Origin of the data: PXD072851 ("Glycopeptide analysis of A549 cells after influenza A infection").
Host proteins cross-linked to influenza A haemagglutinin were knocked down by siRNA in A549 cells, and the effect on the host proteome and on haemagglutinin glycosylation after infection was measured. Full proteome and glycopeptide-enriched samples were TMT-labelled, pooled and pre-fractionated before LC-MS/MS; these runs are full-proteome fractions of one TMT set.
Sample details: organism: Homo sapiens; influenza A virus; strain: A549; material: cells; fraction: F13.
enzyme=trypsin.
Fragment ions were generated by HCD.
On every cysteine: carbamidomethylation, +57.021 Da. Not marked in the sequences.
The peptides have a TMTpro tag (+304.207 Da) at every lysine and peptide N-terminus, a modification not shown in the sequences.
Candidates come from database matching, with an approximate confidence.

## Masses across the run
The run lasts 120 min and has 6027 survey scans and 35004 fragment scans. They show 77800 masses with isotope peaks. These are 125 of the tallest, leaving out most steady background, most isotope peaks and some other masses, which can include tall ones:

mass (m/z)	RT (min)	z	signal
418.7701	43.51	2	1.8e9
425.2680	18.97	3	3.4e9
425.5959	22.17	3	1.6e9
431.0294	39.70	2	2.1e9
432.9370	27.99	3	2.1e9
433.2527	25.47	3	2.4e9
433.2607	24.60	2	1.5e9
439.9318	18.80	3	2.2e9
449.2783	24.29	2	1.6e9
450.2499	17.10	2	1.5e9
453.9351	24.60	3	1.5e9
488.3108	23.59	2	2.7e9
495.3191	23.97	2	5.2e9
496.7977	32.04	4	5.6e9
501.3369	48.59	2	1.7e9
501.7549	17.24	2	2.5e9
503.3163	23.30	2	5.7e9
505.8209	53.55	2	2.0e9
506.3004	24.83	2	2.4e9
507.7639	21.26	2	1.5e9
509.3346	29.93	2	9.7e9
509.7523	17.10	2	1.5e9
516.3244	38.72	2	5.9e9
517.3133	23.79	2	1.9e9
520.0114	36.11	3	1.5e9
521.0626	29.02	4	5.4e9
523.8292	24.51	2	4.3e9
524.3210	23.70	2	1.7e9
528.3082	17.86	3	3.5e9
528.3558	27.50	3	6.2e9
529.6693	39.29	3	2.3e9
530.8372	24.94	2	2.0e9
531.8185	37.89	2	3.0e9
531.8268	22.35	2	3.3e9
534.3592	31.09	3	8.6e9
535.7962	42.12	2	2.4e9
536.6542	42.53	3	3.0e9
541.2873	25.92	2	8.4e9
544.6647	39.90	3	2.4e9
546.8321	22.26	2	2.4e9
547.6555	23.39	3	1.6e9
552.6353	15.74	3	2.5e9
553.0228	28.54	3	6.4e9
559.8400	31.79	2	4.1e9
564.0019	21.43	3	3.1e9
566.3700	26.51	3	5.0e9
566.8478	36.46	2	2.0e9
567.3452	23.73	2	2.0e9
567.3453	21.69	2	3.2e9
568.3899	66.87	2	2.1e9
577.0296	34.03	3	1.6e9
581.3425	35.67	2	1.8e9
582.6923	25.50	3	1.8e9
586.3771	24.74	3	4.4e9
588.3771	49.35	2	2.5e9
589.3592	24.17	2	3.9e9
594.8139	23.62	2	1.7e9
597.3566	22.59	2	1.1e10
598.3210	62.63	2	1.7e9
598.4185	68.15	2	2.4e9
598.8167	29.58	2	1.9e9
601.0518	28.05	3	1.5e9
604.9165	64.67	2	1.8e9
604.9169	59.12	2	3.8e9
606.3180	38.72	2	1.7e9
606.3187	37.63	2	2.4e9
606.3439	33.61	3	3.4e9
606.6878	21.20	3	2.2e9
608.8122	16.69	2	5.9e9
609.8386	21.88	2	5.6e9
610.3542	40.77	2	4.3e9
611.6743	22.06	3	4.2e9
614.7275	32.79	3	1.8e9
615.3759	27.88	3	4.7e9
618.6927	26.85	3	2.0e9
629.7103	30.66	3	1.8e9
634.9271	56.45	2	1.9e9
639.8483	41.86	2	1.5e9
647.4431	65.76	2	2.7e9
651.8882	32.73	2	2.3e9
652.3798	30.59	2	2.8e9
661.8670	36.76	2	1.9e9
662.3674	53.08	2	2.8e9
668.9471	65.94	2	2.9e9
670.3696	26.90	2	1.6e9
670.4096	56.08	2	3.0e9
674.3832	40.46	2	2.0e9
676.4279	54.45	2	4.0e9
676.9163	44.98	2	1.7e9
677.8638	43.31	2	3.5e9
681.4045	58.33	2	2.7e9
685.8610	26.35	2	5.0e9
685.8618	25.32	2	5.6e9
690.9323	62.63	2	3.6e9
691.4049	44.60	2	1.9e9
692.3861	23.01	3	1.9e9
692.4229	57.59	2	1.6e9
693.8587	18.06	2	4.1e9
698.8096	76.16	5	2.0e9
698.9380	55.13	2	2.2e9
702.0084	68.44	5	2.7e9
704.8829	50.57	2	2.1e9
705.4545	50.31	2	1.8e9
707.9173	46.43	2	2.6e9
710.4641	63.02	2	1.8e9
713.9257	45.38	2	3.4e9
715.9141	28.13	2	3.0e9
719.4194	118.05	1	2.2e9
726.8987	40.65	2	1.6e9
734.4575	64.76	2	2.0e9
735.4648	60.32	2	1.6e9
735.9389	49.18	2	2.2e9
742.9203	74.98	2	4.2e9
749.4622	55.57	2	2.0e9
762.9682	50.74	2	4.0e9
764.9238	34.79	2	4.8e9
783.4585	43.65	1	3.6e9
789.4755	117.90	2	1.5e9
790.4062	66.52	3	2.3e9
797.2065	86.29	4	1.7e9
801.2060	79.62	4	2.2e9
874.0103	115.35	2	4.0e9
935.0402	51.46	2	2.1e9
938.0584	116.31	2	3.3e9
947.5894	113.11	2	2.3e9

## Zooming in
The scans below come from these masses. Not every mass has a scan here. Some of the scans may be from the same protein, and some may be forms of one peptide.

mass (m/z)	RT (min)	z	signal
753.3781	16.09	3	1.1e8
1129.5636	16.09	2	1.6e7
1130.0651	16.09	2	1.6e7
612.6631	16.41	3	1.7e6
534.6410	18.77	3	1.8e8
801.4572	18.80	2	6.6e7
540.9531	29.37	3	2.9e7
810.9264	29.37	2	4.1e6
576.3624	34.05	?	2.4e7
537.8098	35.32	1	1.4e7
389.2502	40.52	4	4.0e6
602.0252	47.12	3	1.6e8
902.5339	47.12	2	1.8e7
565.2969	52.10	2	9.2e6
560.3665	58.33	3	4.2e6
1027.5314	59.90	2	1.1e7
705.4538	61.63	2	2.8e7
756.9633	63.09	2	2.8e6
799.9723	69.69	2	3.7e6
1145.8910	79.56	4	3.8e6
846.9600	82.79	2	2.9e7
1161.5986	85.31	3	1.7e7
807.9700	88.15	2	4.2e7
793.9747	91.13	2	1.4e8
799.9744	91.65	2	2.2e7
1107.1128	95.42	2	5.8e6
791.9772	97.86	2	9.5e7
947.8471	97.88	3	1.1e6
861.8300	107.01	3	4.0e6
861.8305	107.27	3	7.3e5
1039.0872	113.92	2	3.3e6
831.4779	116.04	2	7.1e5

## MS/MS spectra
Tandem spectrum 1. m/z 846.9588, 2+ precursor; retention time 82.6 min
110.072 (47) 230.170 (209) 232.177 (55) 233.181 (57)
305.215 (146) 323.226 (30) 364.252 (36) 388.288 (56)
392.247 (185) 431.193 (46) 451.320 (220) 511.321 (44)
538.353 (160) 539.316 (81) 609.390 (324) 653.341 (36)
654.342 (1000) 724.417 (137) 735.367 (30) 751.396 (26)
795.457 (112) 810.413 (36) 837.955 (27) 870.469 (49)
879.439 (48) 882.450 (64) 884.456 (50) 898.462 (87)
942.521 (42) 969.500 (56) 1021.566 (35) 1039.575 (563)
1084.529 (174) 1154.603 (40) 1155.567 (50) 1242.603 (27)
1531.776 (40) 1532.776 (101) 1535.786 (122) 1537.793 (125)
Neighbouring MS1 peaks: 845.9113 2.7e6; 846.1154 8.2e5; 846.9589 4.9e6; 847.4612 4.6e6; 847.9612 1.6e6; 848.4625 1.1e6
Labelled peaks: 451.320 [y(1)] | 538.353 [y(2)] | 609.390 [y(3)] | 724.417 [y(4)] | 795.457 [y(5)] | 942.521 [y(6)] | 1039.575 [y(7)] | 1154.603 [y(8)] | 392.247 [b(1)] | 539.316 [b(2)] | 654.342 [b(3)] | 751.396 [b(4)] | 898.462 [b(5)] | 969.500 [b(6)] | 1084.529 [b(7)] | 1155.567 [b(8)] | 1242.603 [b(9)] | 1021.566 [y(7)-H2O] | 364.252 [a(1)] | 511.321 [a(2)] | 870.469 [a(5)] | 837.955 [p-H2O++] | 431.193 [DPFA internal] | 305.215 [whole tag]
Interpretation: SFDPFADASK (0.99)

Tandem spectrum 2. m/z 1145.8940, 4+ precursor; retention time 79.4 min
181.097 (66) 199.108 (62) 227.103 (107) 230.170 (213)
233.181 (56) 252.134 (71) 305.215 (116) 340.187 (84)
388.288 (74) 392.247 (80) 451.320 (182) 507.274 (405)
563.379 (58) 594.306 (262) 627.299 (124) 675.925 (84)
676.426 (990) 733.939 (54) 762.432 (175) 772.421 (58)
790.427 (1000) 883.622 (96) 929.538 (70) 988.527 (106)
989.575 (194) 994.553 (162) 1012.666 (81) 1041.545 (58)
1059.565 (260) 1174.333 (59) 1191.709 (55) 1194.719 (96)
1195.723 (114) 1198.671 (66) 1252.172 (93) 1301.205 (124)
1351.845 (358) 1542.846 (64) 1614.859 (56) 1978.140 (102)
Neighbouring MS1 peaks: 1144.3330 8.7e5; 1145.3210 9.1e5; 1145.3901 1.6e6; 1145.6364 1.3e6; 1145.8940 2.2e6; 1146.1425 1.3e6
Labelled peaks: 451.320 [y(1)] | 883.622 [y(2)] | 1012.666 [y(3)] | 563.379 [y(4)++] | 1351.845 [y(6)] | 676.426 [y(6)++] | 733.939 [y(7)++] | 1978.140 [y(12)] | 989.575 [y(12)++] | 392.247 [b(1)] | 507.274 [b(2)] | 594.306 [b(3)] | 790.427 [b(5)] | 988.527 [b(7)] | 1059.565 [b(8)] | 994.553 [b(15)++] | 1301.205 [b(22)++] | 772.421 [b(5)-H2O] | 1041.545 [b(8)-H2O] | 762.432 [a(5)] | 181.097 [PT-H2O internal] | 199.108 [PT internal] | 227.103 [PE internal] | 340.187 [PEL internal] | 627.299 [PELATD internal] | 305.215 [whole tag]
Interpretation: SDSPVPTAPTSGGPKPSTASAVPELATDPELEKK isolated at M+2 (0.90)

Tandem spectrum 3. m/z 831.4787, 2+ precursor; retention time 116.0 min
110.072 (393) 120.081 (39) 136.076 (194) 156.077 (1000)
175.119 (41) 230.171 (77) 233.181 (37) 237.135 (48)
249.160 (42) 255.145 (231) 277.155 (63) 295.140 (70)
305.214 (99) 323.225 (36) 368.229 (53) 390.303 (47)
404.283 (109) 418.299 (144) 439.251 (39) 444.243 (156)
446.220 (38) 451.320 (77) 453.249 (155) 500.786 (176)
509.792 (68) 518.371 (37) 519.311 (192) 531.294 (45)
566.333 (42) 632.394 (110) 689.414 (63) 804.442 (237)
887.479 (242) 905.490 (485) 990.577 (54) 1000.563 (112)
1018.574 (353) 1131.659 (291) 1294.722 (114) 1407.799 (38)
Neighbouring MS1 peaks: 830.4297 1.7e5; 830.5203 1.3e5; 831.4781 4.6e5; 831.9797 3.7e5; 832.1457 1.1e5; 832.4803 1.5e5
Labelled peaks: 156.077 [y(1)] | 255.145 [y(2)] | 368.229 [y(3)] | 531.294 [y(4)] | 404.283 [b(1)] | 519.311 [b(2)] | 632.394 [b(3)] | 689.414 [b(4)] | 804.442 [b(5)] | 905.490 [b(6)] | 1018.574 [b(7)] | 1131.659 [b(8)] | 1294.722 [b(9)] | 1407.799 [b(10)] | 237.135 [y(2)-H2O] | 887.479 [b(6)-H2O] | 1000.563 [b(7)-H2O] | 990.577 [a(7)] | 249.160 [IY-CO internal] | 277.155 [IY internal] | 110.072 [immonium H] | 136.076 [immonium Y] | 305.214 [whole tag]
Interpretation: VDIGDTIIYLVH (0.99)

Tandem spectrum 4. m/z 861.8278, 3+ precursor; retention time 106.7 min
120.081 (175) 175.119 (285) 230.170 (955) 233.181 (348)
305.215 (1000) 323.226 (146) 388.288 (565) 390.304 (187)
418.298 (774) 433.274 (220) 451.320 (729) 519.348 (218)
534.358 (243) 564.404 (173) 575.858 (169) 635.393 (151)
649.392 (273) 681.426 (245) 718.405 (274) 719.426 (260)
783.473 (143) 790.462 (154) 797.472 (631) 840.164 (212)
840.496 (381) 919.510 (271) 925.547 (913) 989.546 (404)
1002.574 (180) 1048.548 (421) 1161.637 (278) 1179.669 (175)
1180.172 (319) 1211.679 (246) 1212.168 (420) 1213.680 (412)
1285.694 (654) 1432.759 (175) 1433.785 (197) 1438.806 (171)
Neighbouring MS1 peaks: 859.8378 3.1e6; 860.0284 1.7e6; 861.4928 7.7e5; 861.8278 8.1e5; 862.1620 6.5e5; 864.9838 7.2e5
Labelled peaks: 451.320 [y(1)] | 989.546 [y(5)] | 418.298 [b(1)] | 519.348 [b(2)] | 719.426 [b(4)] | 790.462 [b(5)] | 919.510 [b(6)] | 1048.548 [b(7)] | 1161.637 [b(8)] | 797.472 [b(9)++] | 534.358 [y(2)-CH4SO] | 681.426 [y(3)-CH4SO] | 925.547 [y(5)-CH4SO] | 390.304 [a(1)] | 840.164 [p-CH4SO+++] | 120.081 [immonium F] | 305.215 [whole tag] | 840.496 [p-CH4SO+++ isotope]
Interpretation: LTAEAEELKPFFM(+15.99)K isolated at M+1 (0.99)

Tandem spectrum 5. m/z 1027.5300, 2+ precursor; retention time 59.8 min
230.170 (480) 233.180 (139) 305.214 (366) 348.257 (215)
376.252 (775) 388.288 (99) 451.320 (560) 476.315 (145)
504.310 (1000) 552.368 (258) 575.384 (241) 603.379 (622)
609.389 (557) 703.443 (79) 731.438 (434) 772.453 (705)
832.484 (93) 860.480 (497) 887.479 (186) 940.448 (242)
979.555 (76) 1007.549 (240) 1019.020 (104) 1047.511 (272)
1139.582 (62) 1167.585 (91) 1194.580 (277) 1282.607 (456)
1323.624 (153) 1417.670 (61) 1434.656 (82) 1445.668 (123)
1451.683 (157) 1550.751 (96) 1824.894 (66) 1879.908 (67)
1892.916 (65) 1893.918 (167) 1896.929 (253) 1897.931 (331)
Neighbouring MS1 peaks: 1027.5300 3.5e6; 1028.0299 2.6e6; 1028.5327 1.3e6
Labelled peaks: 451.320 [y(1)] | 552.368 [y(2)] | 609.389 [y(3)] | 772.453 [y(4)] | 887.479 [y(5)] | 1047.511 [y(6)] | 1194.580 [y(7)] | 1323.624 [y(8)] | 1451.683 [y(9)] | 1550.751 [y(10)] | 376.252 [b(1)] | 504.310 [b(2)] | 603.379 [b(3)] | 731.438 [b(4)] | 860.480 [b(5)] | 1007.549 [b(6)] | 1167.585 [b(7)] | 1282.607 [b(8)] | 1445.668 [b(9)] | 1434.656 [y(9)-NH3] | 348.257 [a(1)] | 476.315 [a(2)] | 575.384 [a(3)] | 703.443 [a(4)] | 832.484 [a(5)] | 979.555 [a(6)] | 1139.582 [a(7)] | 1417.670 [a(9)] | 1019.020 [p-NH3++] | 305.214 [whole tag]
Interpretation: AQVQEFCDYGTK (0.99)

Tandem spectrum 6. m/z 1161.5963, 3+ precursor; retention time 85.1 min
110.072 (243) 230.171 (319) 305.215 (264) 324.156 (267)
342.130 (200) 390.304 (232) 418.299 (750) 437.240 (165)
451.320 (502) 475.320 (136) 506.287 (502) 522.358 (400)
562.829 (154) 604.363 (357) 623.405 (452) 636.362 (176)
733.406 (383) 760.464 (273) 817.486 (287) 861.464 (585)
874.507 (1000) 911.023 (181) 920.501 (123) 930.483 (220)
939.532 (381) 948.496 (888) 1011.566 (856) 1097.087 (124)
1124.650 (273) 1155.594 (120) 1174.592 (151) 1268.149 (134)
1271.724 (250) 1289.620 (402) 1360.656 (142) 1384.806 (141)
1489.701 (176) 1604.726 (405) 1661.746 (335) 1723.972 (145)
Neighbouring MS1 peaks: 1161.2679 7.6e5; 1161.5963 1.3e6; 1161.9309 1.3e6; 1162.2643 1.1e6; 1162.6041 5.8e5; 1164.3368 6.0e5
Labelled peaks: 451.320 [y(1)] | 522.358 [y(2)] | 623.405 [y(3)] | 760.464 [y(4)] | 817.486 [y(5)] | 874.507 [y(6)] | 1011.566 [y(7)] | 506.287 [y(7)++] | 1124.650 [y(8)] | 562.829 [y(8)++] | 1271.724 [y(9)] | 636.362 [y(9)++] | 1384.806 [y(10)] | 1723.972 [y(13)] | 911.023 [y(14)++] | 939.532 [y(15)++] | 1097.087 [y(18)++] | 418.299 [b(1)] | 475.320 [b(2)] | 604.363 [b(3)] | 733.406 [b(4)] | 861.464 [b(5)] | 948.496 [b(6)] | 1174.592 [b(8)] | 1289.620 [b(9)] | 1360.656 [b(10)] | 1489.701 [b(11)] | 1604.726 [b(12)] | 1661.746 [b(13)] | 930.483 [b(6)-H2O] | 390.304 [a(1)] | 920.501 [a(6)] | 1155.594 [p-NH3+++] | 324.156 [PPE internal] | 342.130 [PED internal] | 437.240 [PPEL internal] | 110.072 [immonium H] | 305.215 [whole tag]
Interpretation: IGEEQSPEDAEDGPPELLFIHGGHTAK isolated at M+1 (0.99)

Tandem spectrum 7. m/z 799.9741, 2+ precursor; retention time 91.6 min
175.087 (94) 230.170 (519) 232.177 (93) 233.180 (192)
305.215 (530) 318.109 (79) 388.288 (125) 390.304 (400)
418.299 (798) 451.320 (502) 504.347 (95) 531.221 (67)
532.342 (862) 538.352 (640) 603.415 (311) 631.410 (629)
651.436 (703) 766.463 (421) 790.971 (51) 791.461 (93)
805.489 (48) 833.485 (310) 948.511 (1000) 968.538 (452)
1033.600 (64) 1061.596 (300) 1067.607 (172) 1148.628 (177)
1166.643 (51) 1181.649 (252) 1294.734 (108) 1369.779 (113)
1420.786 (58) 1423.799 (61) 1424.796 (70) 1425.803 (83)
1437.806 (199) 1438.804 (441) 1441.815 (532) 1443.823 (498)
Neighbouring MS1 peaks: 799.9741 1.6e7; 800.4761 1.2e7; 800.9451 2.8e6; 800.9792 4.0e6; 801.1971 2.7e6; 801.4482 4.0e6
Labelled peaks: 451.320 [y(1)] | 538.352 [y(2)] | 651.436 [y(3)] | 766.463 [y(4)] | 968.538 [y(5)] | 1067.607 [y(6)] | 1181.649 [y(7)] | 418.299 [b(1)] | 532.342 [b(2)] | 631.410 [b(3)] | 833.485 [b(4)] | 948.511 [b(5)] | 1061.596 [b(6)] | 1148.628 [b(7)] | 390.304 [a(1)] | 504.347 [a(2)] | 603.415 [a(3)] | 805.489 [a(4)] | 1033.600 [a(6)] | 790.971 [p-H2O++] | 791.461 [p-NH3++] | 318.109 [W(+15.99)D internal] | 531.221 [NVW(+15.99)D internal] | 305.215 [whole tag]
Interpretation: LNVW(+15.99)DLSK (0.90)

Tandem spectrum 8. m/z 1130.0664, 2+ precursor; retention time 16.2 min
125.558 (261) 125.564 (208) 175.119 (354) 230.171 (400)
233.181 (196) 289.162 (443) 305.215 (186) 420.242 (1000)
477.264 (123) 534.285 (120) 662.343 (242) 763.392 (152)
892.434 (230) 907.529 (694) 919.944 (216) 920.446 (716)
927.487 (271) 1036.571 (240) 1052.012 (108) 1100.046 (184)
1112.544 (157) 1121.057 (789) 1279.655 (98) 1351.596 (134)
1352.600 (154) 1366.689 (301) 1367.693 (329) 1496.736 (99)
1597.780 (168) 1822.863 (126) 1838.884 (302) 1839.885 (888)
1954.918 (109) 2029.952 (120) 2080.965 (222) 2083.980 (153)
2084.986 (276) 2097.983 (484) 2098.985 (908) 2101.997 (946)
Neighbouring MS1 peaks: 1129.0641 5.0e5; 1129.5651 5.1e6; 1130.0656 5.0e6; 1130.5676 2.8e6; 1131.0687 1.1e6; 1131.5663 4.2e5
Labelled peaks: 175.119 [y(1)] | 289.162 [y(2)] | 907.529 [y(5)] | 1036.571 [y(6)] | 1279.655 [y(8)] | 1366.689 [y(9)] | 1838.884 [y(14)] | 919.944 [y(14)++] | 420.242 [b(1)] | 477.264 [b(2)] | 534.285 [b(3)] | 662.343 [b(4)] | 763.392 [b(5)] | 892.434 [b(6)] | 1351.596 [b(10)] | 1121.057 [p-NH3++] | 305.215 [whole tag] | 920.446 [y(14)++ isotope] | 1352.600 [b(10) isotope] | 1367.693 [y(9) isotope] | 1839.885 [y(14) isotope]
Interpretation: DGGQTESNEEGKENR isolated at M+1 (0.99)

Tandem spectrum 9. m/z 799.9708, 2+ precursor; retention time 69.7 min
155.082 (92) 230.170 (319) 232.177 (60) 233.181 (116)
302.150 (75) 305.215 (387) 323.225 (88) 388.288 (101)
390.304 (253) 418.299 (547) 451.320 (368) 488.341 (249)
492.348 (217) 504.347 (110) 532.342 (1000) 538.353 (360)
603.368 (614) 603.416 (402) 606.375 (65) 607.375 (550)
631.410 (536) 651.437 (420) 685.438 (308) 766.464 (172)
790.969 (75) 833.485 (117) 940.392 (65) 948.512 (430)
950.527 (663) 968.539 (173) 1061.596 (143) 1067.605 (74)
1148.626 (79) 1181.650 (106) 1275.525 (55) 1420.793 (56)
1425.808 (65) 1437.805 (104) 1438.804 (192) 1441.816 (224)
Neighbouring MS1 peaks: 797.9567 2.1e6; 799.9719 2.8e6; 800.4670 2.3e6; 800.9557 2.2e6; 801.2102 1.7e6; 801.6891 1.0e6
The same precursor as scan 7, but 22 min earlier. The peaks in common include that scan's b(7), y(1), y(2), y(3), y(4), y(5), y(6) and y(7).
Labelled peaks: 451.320 [y(1)] | 538.353 [y(2)] | 651.437 [y(3)] | 766.464 [y(4)] | 968.539 [y(5)] | 1067.605 [y(6)] | 1181.650 [y(7)] | 418.299 [b(1)] | 532.342 [b(2)] | 631.410 [b(3)] | 833.485 [b(4)] | 948.512 [b(5)] | 1061.596 [b(6)] | 1148.626 [b(7)] | 950.527 [y(5)-H2O] | 390.304 [a(1)] | 504.347 [a(2)] | 603.416 [a(3)] | 790.969 [p-H2O++] | 302.150 [VW(+15.99) internal] | 305.215 [whole tag]
Interpretation: LNVW(+15.99)DLSK (0.90)

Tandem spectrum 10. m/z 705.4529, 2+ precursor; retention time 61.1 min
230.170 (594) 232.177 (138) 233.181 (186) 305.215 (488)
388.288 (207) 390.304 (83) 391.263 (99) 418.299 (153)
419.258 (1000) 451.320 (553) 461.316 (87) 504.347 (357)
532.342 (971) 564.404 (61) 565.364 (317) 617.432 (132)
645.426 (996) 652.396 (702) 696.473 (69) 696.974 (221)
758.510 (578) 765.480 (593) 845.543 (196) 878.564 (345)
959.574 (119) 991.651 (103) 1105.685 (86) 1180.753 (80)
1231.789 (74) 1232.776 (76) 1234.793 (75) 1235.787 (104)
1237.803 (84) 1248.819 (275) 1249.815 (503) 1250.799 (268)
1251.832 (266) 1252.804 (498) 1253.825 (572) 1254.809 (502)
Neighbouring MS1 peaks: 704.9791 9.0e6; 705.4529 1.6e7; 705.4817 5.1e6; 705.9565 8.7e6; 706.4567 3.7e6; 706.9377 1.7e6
Labelled peaks: 451.320 [y(1)] | 565.364 [y(2)] | 652.396 [y(3)] | 765.480 [y(4)] | 878.564 [y(5)] | 991.651 [y(6)] | 419.258 [b(1)] | 532.342 [b(2)] | 645.426 [b(3)] | 758.510 [b(4)] | 845.543 [b(5)] | 391.263 [a(1)] | 504.347 [a(2)] | 617.432 [a(3)] | 305.215 [whole tag]
Interpretation: NIILSNK (0.99)

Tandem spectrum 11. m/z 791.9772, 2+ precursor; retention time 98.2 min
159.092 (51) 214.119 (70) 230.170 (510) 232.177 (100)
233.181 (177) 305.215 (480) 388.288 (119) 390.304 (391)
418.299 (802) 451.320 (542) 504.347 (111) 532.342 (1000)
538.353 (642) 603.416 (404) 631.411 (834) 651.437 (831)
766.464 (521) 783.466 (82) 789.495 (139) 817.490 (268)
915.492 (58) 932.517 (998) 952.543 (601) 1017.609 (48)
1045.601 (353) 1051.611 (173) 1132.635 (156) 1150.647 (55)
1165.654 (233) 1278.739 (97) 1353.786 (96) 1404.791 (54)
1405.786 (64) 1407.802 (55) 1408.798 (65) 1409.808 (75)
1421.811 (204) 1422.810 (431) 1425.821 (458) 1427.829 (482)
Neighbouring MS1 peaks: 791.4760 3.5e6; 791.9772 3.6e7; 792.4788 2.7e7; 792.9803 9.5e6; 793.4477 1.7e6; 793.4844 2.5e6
Compared with scan 9, this peptide measures about 15.99 Da lighter. Shared peaks include that scan's b(1), b(2), b(3), y(1), y(2), y(3) and y(4). Moved by the same mass: that scan's b(4) to 817.490, b(5) to 932.517, b(6) to 1045.601, b(7) to 1132.635, y(5) to 952.543.
Labelled peaks: 451.320 [y(1)] | 538.353 [y(2)] | 651.437 [y(3)] | 766.464 [y(4)] | 952.543 [y(5)] | 1051.611 [y(6)] | 1165.654 [y(7)] | 418.299 [b(1)] | 532.342 [b(2)] | 631.411 [b(3)] | 817.490 [b(4)] | 932.517 [b(5)] | 1045.601 [b(6)] | 1132.635 [b(7)] | 915.492 [b(5)-NH3] | 390.304 [a(1)] | 504.347 [a(2)] | 603.416 [a(3)] | 789.495 [a(4)] | 1017.609 [a(6)] | 783.466 [p-NH3++] | 214.119 [NV internal] | 159.092 [immonium W] | 305.215 [whole tag]
Interpretation: LNVWDLSK (0.99)

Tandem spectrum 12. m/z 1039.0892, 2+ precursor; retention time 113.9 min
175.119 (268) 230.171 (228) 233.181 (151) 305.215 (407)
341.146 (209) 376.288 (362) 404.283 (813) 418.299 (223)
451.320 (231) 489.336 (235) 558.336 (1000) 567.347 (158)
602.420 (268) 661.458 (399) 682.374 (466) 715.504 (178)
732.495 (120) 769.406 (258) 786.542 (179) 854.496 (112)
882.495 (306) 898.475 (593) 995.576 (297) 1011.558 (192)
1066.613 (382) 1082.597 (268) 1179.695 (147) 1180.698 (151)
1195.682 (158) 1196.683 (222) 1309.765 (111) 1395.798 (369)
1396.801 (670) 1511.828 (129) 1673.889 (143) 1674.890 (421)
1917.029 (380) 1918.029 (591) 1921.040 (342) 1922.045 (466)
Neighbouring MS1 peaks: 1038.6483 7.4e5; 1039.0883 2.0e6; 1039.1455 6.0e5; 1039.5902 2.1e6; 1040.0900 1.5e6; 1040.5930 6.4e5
Labelled peaks: 175.119 [y(1)] | 558.336 [y(5)] | 898.475 [y(8)] | 1011.558 [y(9)] | 1082.597 [y(10)] | 1195.682 [y(11)] | 1395.798 [y(13)] | 1673.889 [y(15)] | 404.283 [b(1)] | 567.347 [b(2)] | 682.374 [b(3)] | 769.406 [b(4)] | 882.495 [b(5)] | 995.576 [b(6)] | 1066.613 [b(7)] | 1179.695 [b(8)] | 376.288 [a(1)] | 854.496 [a(5)] | 341.146 [PQD internal] | 305.215 [whole tag] | 1180.698 [b(8) isotope] | 1196.683 [y(11) isotope]
Interpretation: VYDSLLALPQDLQAAR (0.99)

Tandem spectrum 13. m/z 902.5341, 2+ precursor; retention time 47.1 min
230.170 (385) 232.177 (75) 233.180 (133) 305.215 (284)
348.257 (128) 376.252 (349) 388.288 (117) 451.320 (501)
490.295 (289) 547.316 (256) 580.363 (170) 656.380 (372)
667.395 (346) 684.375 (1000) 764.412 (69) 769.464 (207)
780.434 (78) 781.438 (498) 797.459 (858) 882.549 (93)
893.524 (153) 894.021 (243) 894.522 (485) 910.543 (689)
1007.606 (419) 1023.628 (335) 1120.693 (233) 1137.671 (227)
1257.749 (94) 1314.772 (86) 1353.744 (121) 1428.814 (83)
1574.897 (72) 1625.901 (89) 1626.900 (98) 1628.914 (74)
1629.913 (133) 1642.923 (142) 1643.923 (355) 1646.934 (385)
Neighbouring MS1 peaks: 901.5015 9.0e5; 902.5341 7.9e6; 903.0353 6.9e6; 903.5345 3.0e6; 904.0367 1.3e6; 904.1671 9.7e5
Labelled peaks: 451.320 [y(1)] | 580.363 [y(2)] | 667.395 [y(3)] | 781.438 [y(4)] | 894.522 [y(5)] | 1007.606 [y(6)] | 1120.693 [y(7)] | 1257.749 [y(8)] | 1314.772 [y(9)] | 1428.814 [y(10)] | 376.252 [b(1)] | 490.295 [b(2)] | 547.316 [b(3)] | 684.375 [b(4)] | 797.459 [b(5)] | 910.543 [b(6)] | 1023.628 [b(7)] | 1137.671 [b(8)] | 1353.744 [b(10)] | 764.412 [y(4)-NH3] | 780.434 [b(5)-NH3] | 348.257 [a(1)] | 656.380 [a(4)] | 769.464 [a(5)] | 882.549 [a(6)] | 893.524 [p-H2O++] | 894.021 [p-NH3++] | 305.215 [whole tag]
Interpretation: ANGHLLLNSEK (0.99)

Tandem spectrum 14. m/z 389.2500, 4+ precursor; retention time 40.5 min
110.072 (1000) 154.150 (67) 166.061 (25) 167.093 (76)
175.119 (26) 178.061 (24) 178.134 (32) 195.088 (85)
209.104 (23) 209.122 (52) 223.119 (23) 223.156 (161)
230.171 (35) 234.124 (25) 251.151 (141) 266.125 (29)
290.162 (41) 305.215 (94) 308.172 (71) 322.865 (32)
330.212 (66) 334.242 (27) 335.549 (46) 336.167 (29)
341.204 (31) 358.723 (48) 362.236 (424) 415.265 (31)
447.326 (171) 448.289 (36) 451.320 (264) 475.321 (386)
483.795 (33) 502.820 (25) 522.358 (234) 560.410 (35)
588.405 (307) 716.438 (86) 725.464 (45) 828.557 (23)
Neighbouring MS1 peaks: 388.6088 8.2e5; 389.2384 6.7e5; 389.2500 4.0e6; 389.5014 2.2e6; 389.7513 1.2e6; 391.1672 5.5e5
Labelled peaks: 451.320 [y(1)] | 522.358 [y(2)] | 330.212 [y(3)++] | 716.438 [y(4)] | 358.723 [y(4)++] | 415.265 [y(5)++] | 483.795 [y(6)++] | 322.865 [y(6)+++] | 362.236 [b(1)] | 475.321 [b(2)] | 588.405 [b(3)] | 725.464 [b(4)] | 448.289 [b(6)++] | 334.242 [a(1)] | 447.326 [a(2)] | 560.410 [a(3)] | 167.093 [GH-CO internal] | 195.088 [GH internal] | 209.104 [HA internal] | 223.156 [LH-CO internal] | 251.151 [LH internal] | 266.125 [GHA internal] | 308.172 [HIG internal] | 110.072 [immonium H] | 305.215 [whole tag]
Interpretation: GILHIGHAK (0.99)

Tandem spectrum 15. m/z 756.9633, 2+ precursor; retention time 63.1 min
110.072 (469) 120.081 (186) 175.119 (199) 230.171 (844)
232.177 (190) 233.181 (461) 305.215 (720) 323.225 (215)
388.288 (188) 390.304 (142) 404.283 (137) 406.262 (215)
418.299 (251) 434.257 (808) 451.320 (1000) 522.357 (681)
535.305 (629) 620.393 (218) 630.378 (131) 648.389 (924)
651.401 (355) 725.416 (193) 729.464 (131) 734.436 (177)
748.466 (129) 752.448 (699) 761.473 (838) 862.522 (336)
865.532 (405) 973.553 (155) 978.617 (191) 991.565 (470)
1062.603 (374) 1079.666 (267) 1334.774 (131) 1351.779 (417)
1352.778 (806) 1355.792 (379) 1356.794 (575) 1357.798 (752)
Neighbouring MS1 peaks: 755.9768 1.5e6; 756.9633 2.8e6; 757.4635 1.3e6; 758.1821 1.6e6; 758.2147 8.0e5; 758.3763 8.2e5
Labelled peaks: 451.320 [y(1)] | 522.357 [y(2)] | 651.401 [y(3)] | 752.448 [y(4)] | 865.532 [y(5)] | 978.617 [y(6)] | 1079.666 [y(7)] | 434.257 [b(1)] | 535.305 [b(2)] | 648.389 [b(3)] | 761.473 [b(4)] | 862.522 [b(5)] | 991.565 [b(6)] | 1062.603 [b(7)] | 734.436 [y(4)-H2O] | 630.378 [b(3)-H2O] | 973.553 [b(6)-H2O] | 406.262 [a(1)] | 620.393 [a(3)] | 305.215 [whole tag]
Interpretation: ETLLTEAK (0.99)

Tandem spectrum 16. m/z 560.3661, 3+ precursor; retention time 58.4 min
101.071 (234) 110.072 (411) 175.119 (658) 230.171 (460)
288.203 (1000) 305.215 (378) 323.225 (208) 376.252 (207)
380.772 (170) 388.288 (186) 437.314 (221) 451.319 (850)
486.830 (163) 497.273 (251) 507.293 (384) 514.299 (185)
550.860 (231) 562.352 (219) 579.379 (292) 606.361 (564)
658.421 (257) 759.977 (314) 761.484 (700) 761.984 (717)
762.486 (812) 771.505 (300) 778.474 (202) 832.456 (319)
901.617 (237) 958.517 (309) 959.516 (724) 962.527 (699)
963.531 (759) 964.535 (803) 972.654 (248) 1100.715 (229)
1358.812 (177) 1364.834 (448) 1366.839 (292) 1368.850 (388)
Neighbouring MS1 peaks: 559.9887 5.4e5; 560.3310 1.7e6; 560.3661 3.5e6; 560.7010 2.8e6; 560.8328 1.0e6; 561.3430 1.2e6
Labelled peaks: 451.319 [y(1)] | 579.379 [y(2)] | 778.474 [y(4)] | 901.617 [b(5)] | 972.654 [b(6)] | 486.830 [b(6)++] | 1100.715 [b(7)] | 550.860 [b(7)++] | 562.352 [y(2)-NH3] | 658.421 [b(3)-NH3] | 771.505 [b(4)-NH3] | 101.071 [immonium Q] | 305.215 [whole tag]
Interpretation: RLTLLAQQK (0.99)

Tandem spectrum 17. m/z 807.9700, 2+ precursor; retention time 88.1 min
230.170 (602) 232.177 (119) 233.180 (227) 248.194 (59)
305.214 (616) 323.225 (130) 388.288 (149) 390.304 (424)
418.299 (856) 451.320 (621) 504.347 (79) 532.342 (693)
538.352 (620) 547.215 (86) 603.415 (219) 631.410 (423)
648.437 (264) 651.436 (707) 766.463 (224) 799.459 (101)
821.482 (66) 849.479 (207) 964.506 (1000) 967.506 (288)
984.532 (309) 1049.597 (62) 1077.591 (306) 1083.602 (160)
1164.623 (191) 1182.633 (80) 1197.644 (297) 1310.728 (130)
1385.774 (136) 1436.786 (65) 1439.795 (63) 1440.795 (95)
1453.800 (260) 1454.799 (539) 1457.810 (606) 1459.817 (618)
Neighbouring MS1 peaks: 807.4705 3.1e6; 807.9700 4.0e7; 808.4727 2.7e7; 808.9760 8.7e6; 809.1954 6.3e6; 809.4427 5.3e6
Against scan 11, the neutral mass is about 31.99 Da heavier. The peaks in common include scan 11's b(1), b(2), b(3), y(1), y(2), y(3) and y(4). Shifted by that mass: that scan's b(4) to 849.479, b(5) to 964.506, b(6) to 1077.591, b(7) to 1164.623, y(5) to 984.532.
Labelled peaks: 451.320 [y(1)] | 538.352 [y(2)] | 651.436 [y(3)] | 766.463 [y(4)] | 984.532 [y(5)] | 1083.602 [y(6)] | 1197.644 [y(7)] | 418.299 [b(1)] | 532.342 [b(2)] | 631.410 [b(3)] | 849.479 [b(4)] | 964.506 [b(5)] | 1077.591 [b(6)] | 1164.623 [b(7)] | 967.506 [y(5)-NH3] | 390.304 [a(1)] | 504.347 [a(2)] | 603.415 [a(3)] | 821.482 [a(4)] | 1049.597 [a(6)] | 799.459 [p-NH3++] | 547.215 [NVW(+31.99)D internal] | 305.214 [whole tag]
Interpretation: LNVW(+31.99)DLSK (0.90)

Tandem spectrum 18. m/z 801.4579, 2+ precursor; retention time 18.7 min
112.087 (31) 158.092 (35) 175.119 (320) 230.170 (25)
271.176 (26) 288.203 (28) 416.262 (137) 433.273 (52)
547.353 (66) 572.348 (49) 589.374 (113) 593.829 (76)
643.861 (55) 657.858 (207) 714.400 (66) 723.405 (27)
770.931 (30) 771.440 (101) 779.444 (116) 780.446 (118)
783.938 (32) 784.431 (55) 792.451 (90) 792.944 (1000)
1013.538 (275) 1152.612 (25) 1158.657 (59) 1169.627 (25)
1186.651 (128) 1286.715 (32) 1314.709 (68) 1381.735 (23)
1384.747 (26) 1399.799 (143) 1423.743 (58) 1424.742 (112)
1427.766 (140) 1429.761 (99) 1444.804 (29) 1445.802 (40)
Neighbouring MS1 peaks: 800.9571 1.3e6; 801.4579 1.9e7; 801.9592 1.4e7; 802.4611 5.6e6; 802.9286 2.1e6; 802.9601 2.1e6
Labelled peaks: 175.119 [y(1)] | 288.203 [y(2)] | 416.262 [y(3)] | 1013.538 [y(9)] | 433.273 [b(1)] | 589.374 [b(2)] | 1186.651 [b(8)] | 593.829 [b(8)++] | 1314.709 [b(9)] | 657.858 [b(9)++] | 714.400 [b(10)++] | 158.092 [y(1)-NH3] | 271.176 [y(2)-NH3] | 1152.612 [y(10)-NH3] | 572.348 [b(2)-NH3] | 1158.657 [a(8)] | 1286.715 [a(9)] | 792.451 [p-H2O++] | 792.944 [p-NH3++] | 112.087 [immonium R-NH3]
Interpretation: QRPQATAEQIR (0.99)

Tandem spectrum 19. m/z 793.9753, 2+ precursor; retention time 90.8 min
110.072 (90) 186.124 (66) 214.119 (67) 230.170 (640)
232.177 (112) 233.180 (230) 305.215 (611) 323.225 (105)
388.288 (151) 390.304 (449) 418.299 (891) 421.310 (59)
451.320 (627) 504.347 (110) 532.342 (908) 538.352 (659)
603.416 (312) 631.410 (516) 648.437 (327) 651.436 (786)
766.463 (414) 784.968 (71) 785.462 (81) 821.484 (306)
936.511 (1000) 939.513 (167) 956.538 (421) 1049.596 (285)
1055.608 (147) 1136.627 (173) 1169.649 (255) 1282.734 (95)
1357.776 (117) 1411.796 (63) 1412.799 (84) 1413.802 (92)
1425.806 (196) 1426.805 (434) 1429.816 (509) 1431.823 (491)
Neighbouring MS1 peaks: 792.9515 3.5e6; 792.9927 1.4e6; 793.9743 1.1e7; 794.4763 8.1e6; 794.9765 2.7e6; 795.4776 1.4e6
Against scan 11, this peptide measures about 4.00 Da heavier. Recurring here: scan 11's b(1), b(2), b(3), y(1), y(2), y(3) and y(4). Shifted by that mass: scan 11's b(4) to 821.484, b(5) to 936.511, b(6) to 1049.596, b(7) to 1136.627, y(5) to 956.538.
Labelled peaks: 451.320 [y(1)] | 538.352 [y(2)] | 651.436 [y(3)] | 766.463 [y(4)] | 956.538 [y(5)] | 1055.608 [y(6)] | 1169.649 [y(7)] | 418.299 [b(1)] | 532.342 [b(2)] | 631.410 [b(3)] | 821.484 [b(4)] | 936.511 [b(5)] | 1049.596 [b(6)] | 1136.627 [b(7)] | 939.513 [y(5)-NH3] | 390.304 [a(1)] | 504.347 [a(2)] | 603.416 [a(3)] | 784.968 [p-H2O++] | 785.462 [p-NH3++] | 186.124 [NV-CO internal] | 214.119 [NV internal] | 305.215 [whole tag]
Interpretation: LNVW(+3.99)DLSK (0.90)

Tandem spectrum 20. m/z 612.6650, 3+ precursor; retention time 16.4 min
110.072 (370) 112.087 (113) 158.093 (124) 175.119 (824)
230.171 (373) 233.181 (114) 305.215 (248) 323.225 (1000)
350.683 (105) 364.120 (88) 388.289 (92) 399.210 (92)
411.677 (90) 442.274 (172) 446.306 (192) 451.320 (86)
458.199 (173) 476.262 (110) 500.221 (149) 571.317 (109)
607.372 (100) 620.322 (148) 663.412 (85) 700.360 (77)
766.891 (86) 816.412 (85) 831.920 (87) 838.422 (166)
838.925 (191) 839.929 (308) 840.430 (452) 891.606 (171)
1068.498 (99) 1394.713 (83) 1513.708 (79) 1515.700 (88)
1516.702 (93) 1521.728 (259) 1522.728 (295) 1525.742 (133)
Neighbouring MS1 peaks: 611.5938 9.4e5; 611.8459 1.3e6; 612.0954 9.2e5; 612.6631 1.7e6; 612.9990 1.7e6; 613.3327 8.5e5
Labelled peaks: 175.119 [y(1)] | 1394.713 [y(9)] | 442.274 [b(1)] | 571.317 [b(2)] | 700.360 [b(3)] | 350.683 [b(3)++] | 158.093 [y(1)-NH3] | 110.072 [immonium H] | 112.087 [immonium R-NH3] | 305.215 [whole tag]
Interpretation: HEEEEAKAER (0.90)

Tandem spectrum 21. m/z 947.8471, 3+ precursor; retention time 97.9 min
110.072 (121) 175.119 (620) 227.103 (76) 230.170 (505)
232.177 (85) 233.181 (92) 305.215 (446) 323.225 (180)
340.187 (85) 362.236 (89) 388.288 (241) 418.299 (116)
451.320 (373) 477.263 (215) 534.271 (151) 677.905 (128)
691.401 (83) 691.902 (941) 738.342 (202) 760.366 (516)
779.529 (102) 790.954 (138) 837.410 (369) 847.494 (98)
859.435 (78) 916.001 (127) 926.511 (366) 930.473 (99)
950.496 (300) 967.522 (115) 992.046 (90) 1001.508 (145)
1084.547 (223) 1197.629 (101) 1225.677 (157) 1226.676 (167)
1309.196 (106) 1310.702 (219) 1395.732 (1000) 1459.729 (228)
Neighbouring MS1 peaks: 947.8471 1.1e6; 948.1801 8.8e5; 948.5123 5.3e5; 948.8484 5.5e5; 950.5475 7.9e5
Labelled peaks: 175.119 [y(1)] | 534.271 [y(4)] | 760.366 [y(6)] | 859.435 [y(7)] | 930.473 [y(8)] | 1001.508 [y(9)] | 1459.729 [y(13)] | 362.236 [b(1)] | 477.263 [b(2)] | 738.342 [b(4)] | 837.410 [b(5)] | 950.496 [b(6)] | 691.902 [b(7)++] | 790.954 [b(9)++] | 847.494 [b(10)++] | 992.046 [b(13)++] | 1084.547 [y(10)-CH4SO] | 1197.629 [y(11)-CH4SO] | 1395.732 [y(13)-CH4SO] | 926.511 [p-CH4SO+++] | 227.103 [PE internal] | 340.187 [PEI internal] | 305.215 [whole tag]
Interpretation: GDCTVLKPTLM(+15.99)AAVPEIMDR (0.99)

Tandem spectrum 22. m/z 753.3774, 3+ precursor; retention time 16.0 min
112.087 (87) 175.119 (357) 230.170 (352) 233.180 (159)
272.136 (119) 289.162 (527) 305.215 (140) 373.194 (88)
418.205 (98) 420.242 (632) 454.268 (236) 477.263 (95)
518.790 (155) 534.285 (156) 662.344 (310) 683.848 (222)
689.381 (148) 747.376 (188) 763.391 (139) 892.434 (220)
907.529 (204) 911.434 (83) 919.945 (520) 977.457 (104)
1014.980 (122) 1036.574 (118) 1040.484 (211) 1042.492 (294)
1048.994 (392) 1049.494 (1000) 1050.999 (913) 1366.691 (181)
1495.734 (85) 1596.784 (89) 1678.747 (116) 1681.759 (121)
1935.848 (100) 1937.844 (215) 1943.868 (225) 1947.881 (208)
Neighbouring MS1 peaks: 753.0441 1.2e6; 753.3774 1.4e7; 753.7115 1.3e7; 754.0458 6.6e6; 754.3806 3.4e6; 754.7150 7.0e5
Labelled peaks: 175.119 [y(1)] | 289.162 [y(2)] | 418.205 [y(3)] | 907.529 [y(5)] | 454.268 [y(5)++] | 1036.574 [y(6)] | 518.790 [y(6)++] | 1366.691 [y(9)] | 683.848 [y(9)++] | 1495.734 [y(10)] | 1596.784 [y(11)] | 919.945 [y(14)++] | 420.242 [b(1)] | 477.263 [b(2)] | 534.285 [b(3)] | 662.344 [b(4)] | 763.391 [b(5)] | 892.434 [b(6)] | 272.136 [y(2)-NH3] | 911.434 [y(14)-NH3++] | 747.376 [p-H2O+++] | 112.087 [immonium R-NH3] | 305.215 [whole tag]
Interpretation: DGGQTESNEEGKENR (0.99)

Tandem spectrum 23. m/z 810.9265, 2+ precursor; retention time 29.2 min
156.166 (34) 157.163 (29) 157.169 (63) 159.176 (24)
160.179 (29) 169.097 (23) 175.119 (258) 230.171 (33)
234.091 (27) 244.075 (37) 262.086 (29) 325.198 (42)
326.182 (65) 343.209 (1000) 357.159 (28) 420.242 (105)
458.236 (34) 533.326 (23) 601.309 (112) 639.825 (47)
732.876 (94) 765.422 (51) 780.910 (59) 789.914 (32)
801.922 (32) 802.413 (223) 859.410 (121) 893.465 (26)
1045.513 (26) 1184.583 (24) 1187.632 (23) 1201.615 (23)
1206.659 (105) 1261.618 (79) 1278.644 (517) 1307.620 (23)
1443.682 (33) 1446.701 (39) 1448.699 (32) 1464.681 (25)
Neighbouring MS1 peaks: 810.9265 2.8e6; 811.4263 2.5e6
Labelled peaks: 175.119 [y(1)] | 343.209 [y(3)] | 458.236 [y(4)] | 1201.615 [y(10)] | 601.309 [y(10)++] | 420.242 [b(1)] | 533.326 [b(2)] | 893.465 [b(5)] | 1278.644 [b(8)] | 639.825 [b(8)++] | 325.198 [y(3)-H2O] | 326.182 [y(3)-NH3] | 1184.583 [y(10)-NH3] | 1261.618 [b(8)-NH3] | 801.922 [p-H2O++] | 802.413 [p-NH3++] | 169.097 [PA internal]
Interpretation: DISCLNRDPAR (0.99)

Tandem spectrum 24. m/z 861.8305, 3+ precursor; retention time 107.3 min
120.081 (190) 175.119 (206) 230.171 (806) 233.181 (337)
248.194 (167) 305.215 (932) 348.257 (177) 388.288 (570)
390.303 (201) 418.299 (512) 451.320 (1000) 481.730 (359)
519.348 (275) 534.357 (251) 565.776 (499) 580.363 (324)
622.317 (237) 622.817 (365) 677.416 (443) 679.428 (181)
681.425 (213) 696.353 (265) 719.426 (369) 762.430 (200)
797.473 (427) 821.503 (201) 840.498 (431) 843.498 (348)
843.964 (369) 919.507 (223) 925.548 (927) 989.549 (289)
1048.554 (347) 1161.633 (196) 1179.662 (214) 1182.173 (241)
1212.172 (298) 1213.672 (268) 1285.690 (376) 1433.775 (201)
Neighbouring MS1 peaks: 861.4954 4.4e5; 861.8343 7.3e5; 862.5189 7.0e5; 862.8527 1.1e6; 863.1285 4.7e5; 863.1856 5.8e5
Labelled peaks: 451.320 [y(1)] | 989.549 [y(5)] | 418.299 [b(1)] | 519.348 [b(2)] | 719.426 [b(4)] | 919.507 [b(6)] | 1048.554 [b(7)] | 1161.633 [b(8)] | 797.473 [b(9)++] | 534.357 [y(2)-CH4SO] | 681.425 [y(3)-CH4SO] | 925.548 [y(5)-CH4SO] | 390.303 [a(1)] | 120.081 [immonium F] | 305.215 [whole tag]
Interpretation: LTAEAEELKPFFM(+15.99)K isolated at M+1 (0.99)

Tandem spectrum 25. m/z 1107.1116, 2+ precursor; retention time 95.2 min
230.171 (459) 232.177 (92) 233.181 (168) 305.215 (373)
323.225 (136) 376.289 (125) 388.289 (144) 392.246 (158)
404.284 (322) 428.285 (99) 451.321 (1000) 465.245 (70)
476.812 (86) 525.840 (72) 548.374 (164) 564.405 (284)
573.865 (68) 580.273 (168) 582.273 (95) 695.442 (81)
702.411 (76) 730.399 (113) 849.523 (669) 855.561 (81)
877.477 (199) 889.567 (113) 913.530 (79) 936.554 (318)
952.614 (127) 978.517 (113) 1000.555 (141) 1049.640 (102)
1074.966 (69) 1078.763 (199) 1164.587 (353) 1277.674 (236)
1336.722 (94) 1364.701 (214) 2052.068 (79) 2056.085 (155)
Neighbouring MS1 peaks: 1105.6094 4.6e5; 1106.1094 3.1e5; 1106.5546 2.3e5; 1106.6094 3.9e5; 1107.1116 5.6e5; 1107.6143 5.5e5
Labelled peaks: 451.321 [y(1)] | 564.405 [y(2)] | 695.442 [y(3)] | 849.523 [y(5)] | 936.554 [y(6)] | 1049.640 [y(7)] | 404.284 [b(1)] | 730.399 [b(5)] | 877.477 [b(6)] | 978.517 [b(7)] | 1164.587 [b(9)] | 1277.674 [b(10)] | 1364.701 [b(11)] | 376.289 [a(1)] | 702.411 [a(5)] | 305.215 [whole tag]
Interpretation: VTN(-17.03)GAFTGEISPGMIK (0.70)

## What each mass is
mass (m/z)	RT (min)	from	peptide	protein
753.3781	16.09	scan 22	DGGQTESNEEGKENR	UBAP2L
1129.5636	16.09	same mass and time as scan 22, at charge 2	DGGQTESNEEGKENR	UBAP2L
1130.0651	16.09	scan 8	DGGQTESNEEGKENR isolated at M+1	UBAP2L
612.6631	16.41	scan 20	HEEEEAKAER	PSMA4
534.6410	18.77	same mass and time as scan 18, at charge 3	QRPQATAEQIR	UBAP2L
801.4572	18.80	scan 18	QRPQATAEQIR	UBAP2L
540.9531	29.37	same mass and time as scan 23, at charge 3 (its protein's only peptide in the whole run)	DISCLNRDPAR	TIMM50 (rests on one peptide)
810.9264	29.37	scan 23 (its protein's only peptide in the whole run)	DISCLNRDPAR	TIMM50 (rests on one peptide)
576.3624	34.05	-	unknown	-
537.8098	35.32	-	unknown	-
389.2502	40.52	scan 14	GILHIGHAK	QARS1
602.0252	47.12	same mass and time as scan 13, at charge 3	ANGHLLLNSEK	LARS1
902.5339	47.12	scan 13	ANGHLLLNSEK	LARS1
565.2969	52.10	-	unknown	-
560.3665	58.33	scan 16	RLTLLAQQK	ACSL4
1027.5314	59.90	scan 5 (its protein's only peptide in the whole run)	AQVQEFCDYGTK	METTL3 (rests on one peptide)
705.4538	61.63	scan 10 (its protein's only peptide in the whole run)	NIILSNK	LIG4 (rests on one peptide)
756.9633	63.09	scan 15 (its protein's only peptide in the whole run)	ETLLTEAK	CCPG1 (rests on one peptide)
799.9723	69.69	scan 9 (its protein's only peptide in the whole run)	LNVW(+15.99)DLSK	RBBP4 (or a close relative) (rests on one peptide)
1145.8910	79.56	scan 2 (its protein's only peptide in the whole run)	SDSPVPTAPTSGGPKPSTASAVPELATDPELEKK isolated at M+2	METTL3 (rests on one peptide)
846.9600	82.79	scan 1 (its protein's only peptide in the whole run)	SFDPFADASK	EIF1 (rests on one peptide)
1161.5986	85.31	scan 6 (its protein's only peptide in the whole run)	IGEEQSPEDAEDGPPELLFIHGGHTAK isolated at M+1	RBBP4 (rests on one peptide)
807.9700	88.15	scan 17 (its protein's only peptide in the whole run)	LNVW(+31.99)DLSK	RBBP4 (or a close relative) (rests on one peptide)
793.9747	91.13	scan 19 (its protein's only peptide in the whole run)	LNVW(+3.99)DLSK	RBBP4 (or a close relative) (rests on one peptide)
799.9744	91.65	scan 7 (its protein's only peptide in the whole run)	LNVW(+15.99)DLSK	RBBP4 (or a close relative) (rests on one peptide)
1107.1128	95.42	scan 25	VTN(-17.03)GAFTGEISPGMIK (uncertain)	TPI1, if the peptide is right
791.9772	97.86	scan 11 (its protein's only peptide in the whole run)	LNVWDLSK	RBBP4 (or a close relative) (rests on one peptide)
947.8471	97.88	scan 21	GDCTVLKPTLM(+15.99)AAVPEIMDR	ACSL4
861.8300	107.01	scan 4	LTAEAEELKPFFM(+15.99)K isolated at M+1	SOAT1
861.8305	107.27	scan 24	LTAEAEELKPFFM(+15.99)K isolated at M+1	SOAT1
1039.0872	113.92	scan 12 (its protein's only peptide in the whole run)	VYDSLLALPQDLQAAR	CLDN3 (or a close relative) (rests on one peptide)
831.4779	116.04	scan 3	VDIGDTIIYLVH	LARS1

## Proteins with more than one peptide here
- Scans 2 and 5: 2 peptides of N(6)-adenosine-methyltransferase catalytic subunit METTL3 (METTL3, Q86U44). These scans cover residues 48-81 and 270-281 of its 580 residues.
- Scans 3 and 13: 2 peptides of Leucine--tRNA ligase, cytoplasmic (LARS1, Q9P2J5). These scans cover residues 706-716 and 1165-1176 of its 1176 residues.
- Scans 6, 7, 9, 11, 17 and 19: 2 peptides of Histone-binding protein RBBP4 (RBBP4, Q09028). These scans cover residues 342-376 of its 425 residues. 1 of the peptides could also come from a close relative.
- Scans 8, 18 and 22: 2 peptides of Ubiquitin-associated protein 2-like (UBAP2L, Q14157). These scans cover residues 27-37 and 110-124 of its 1087 residues.
- Scans 16 and 21: 2 peptides of Long-chain-fatty-acid--CoA ligase 4 (ACSL4, O60488). These scans cover residues 361-380 and 622-630 of its 711 residues.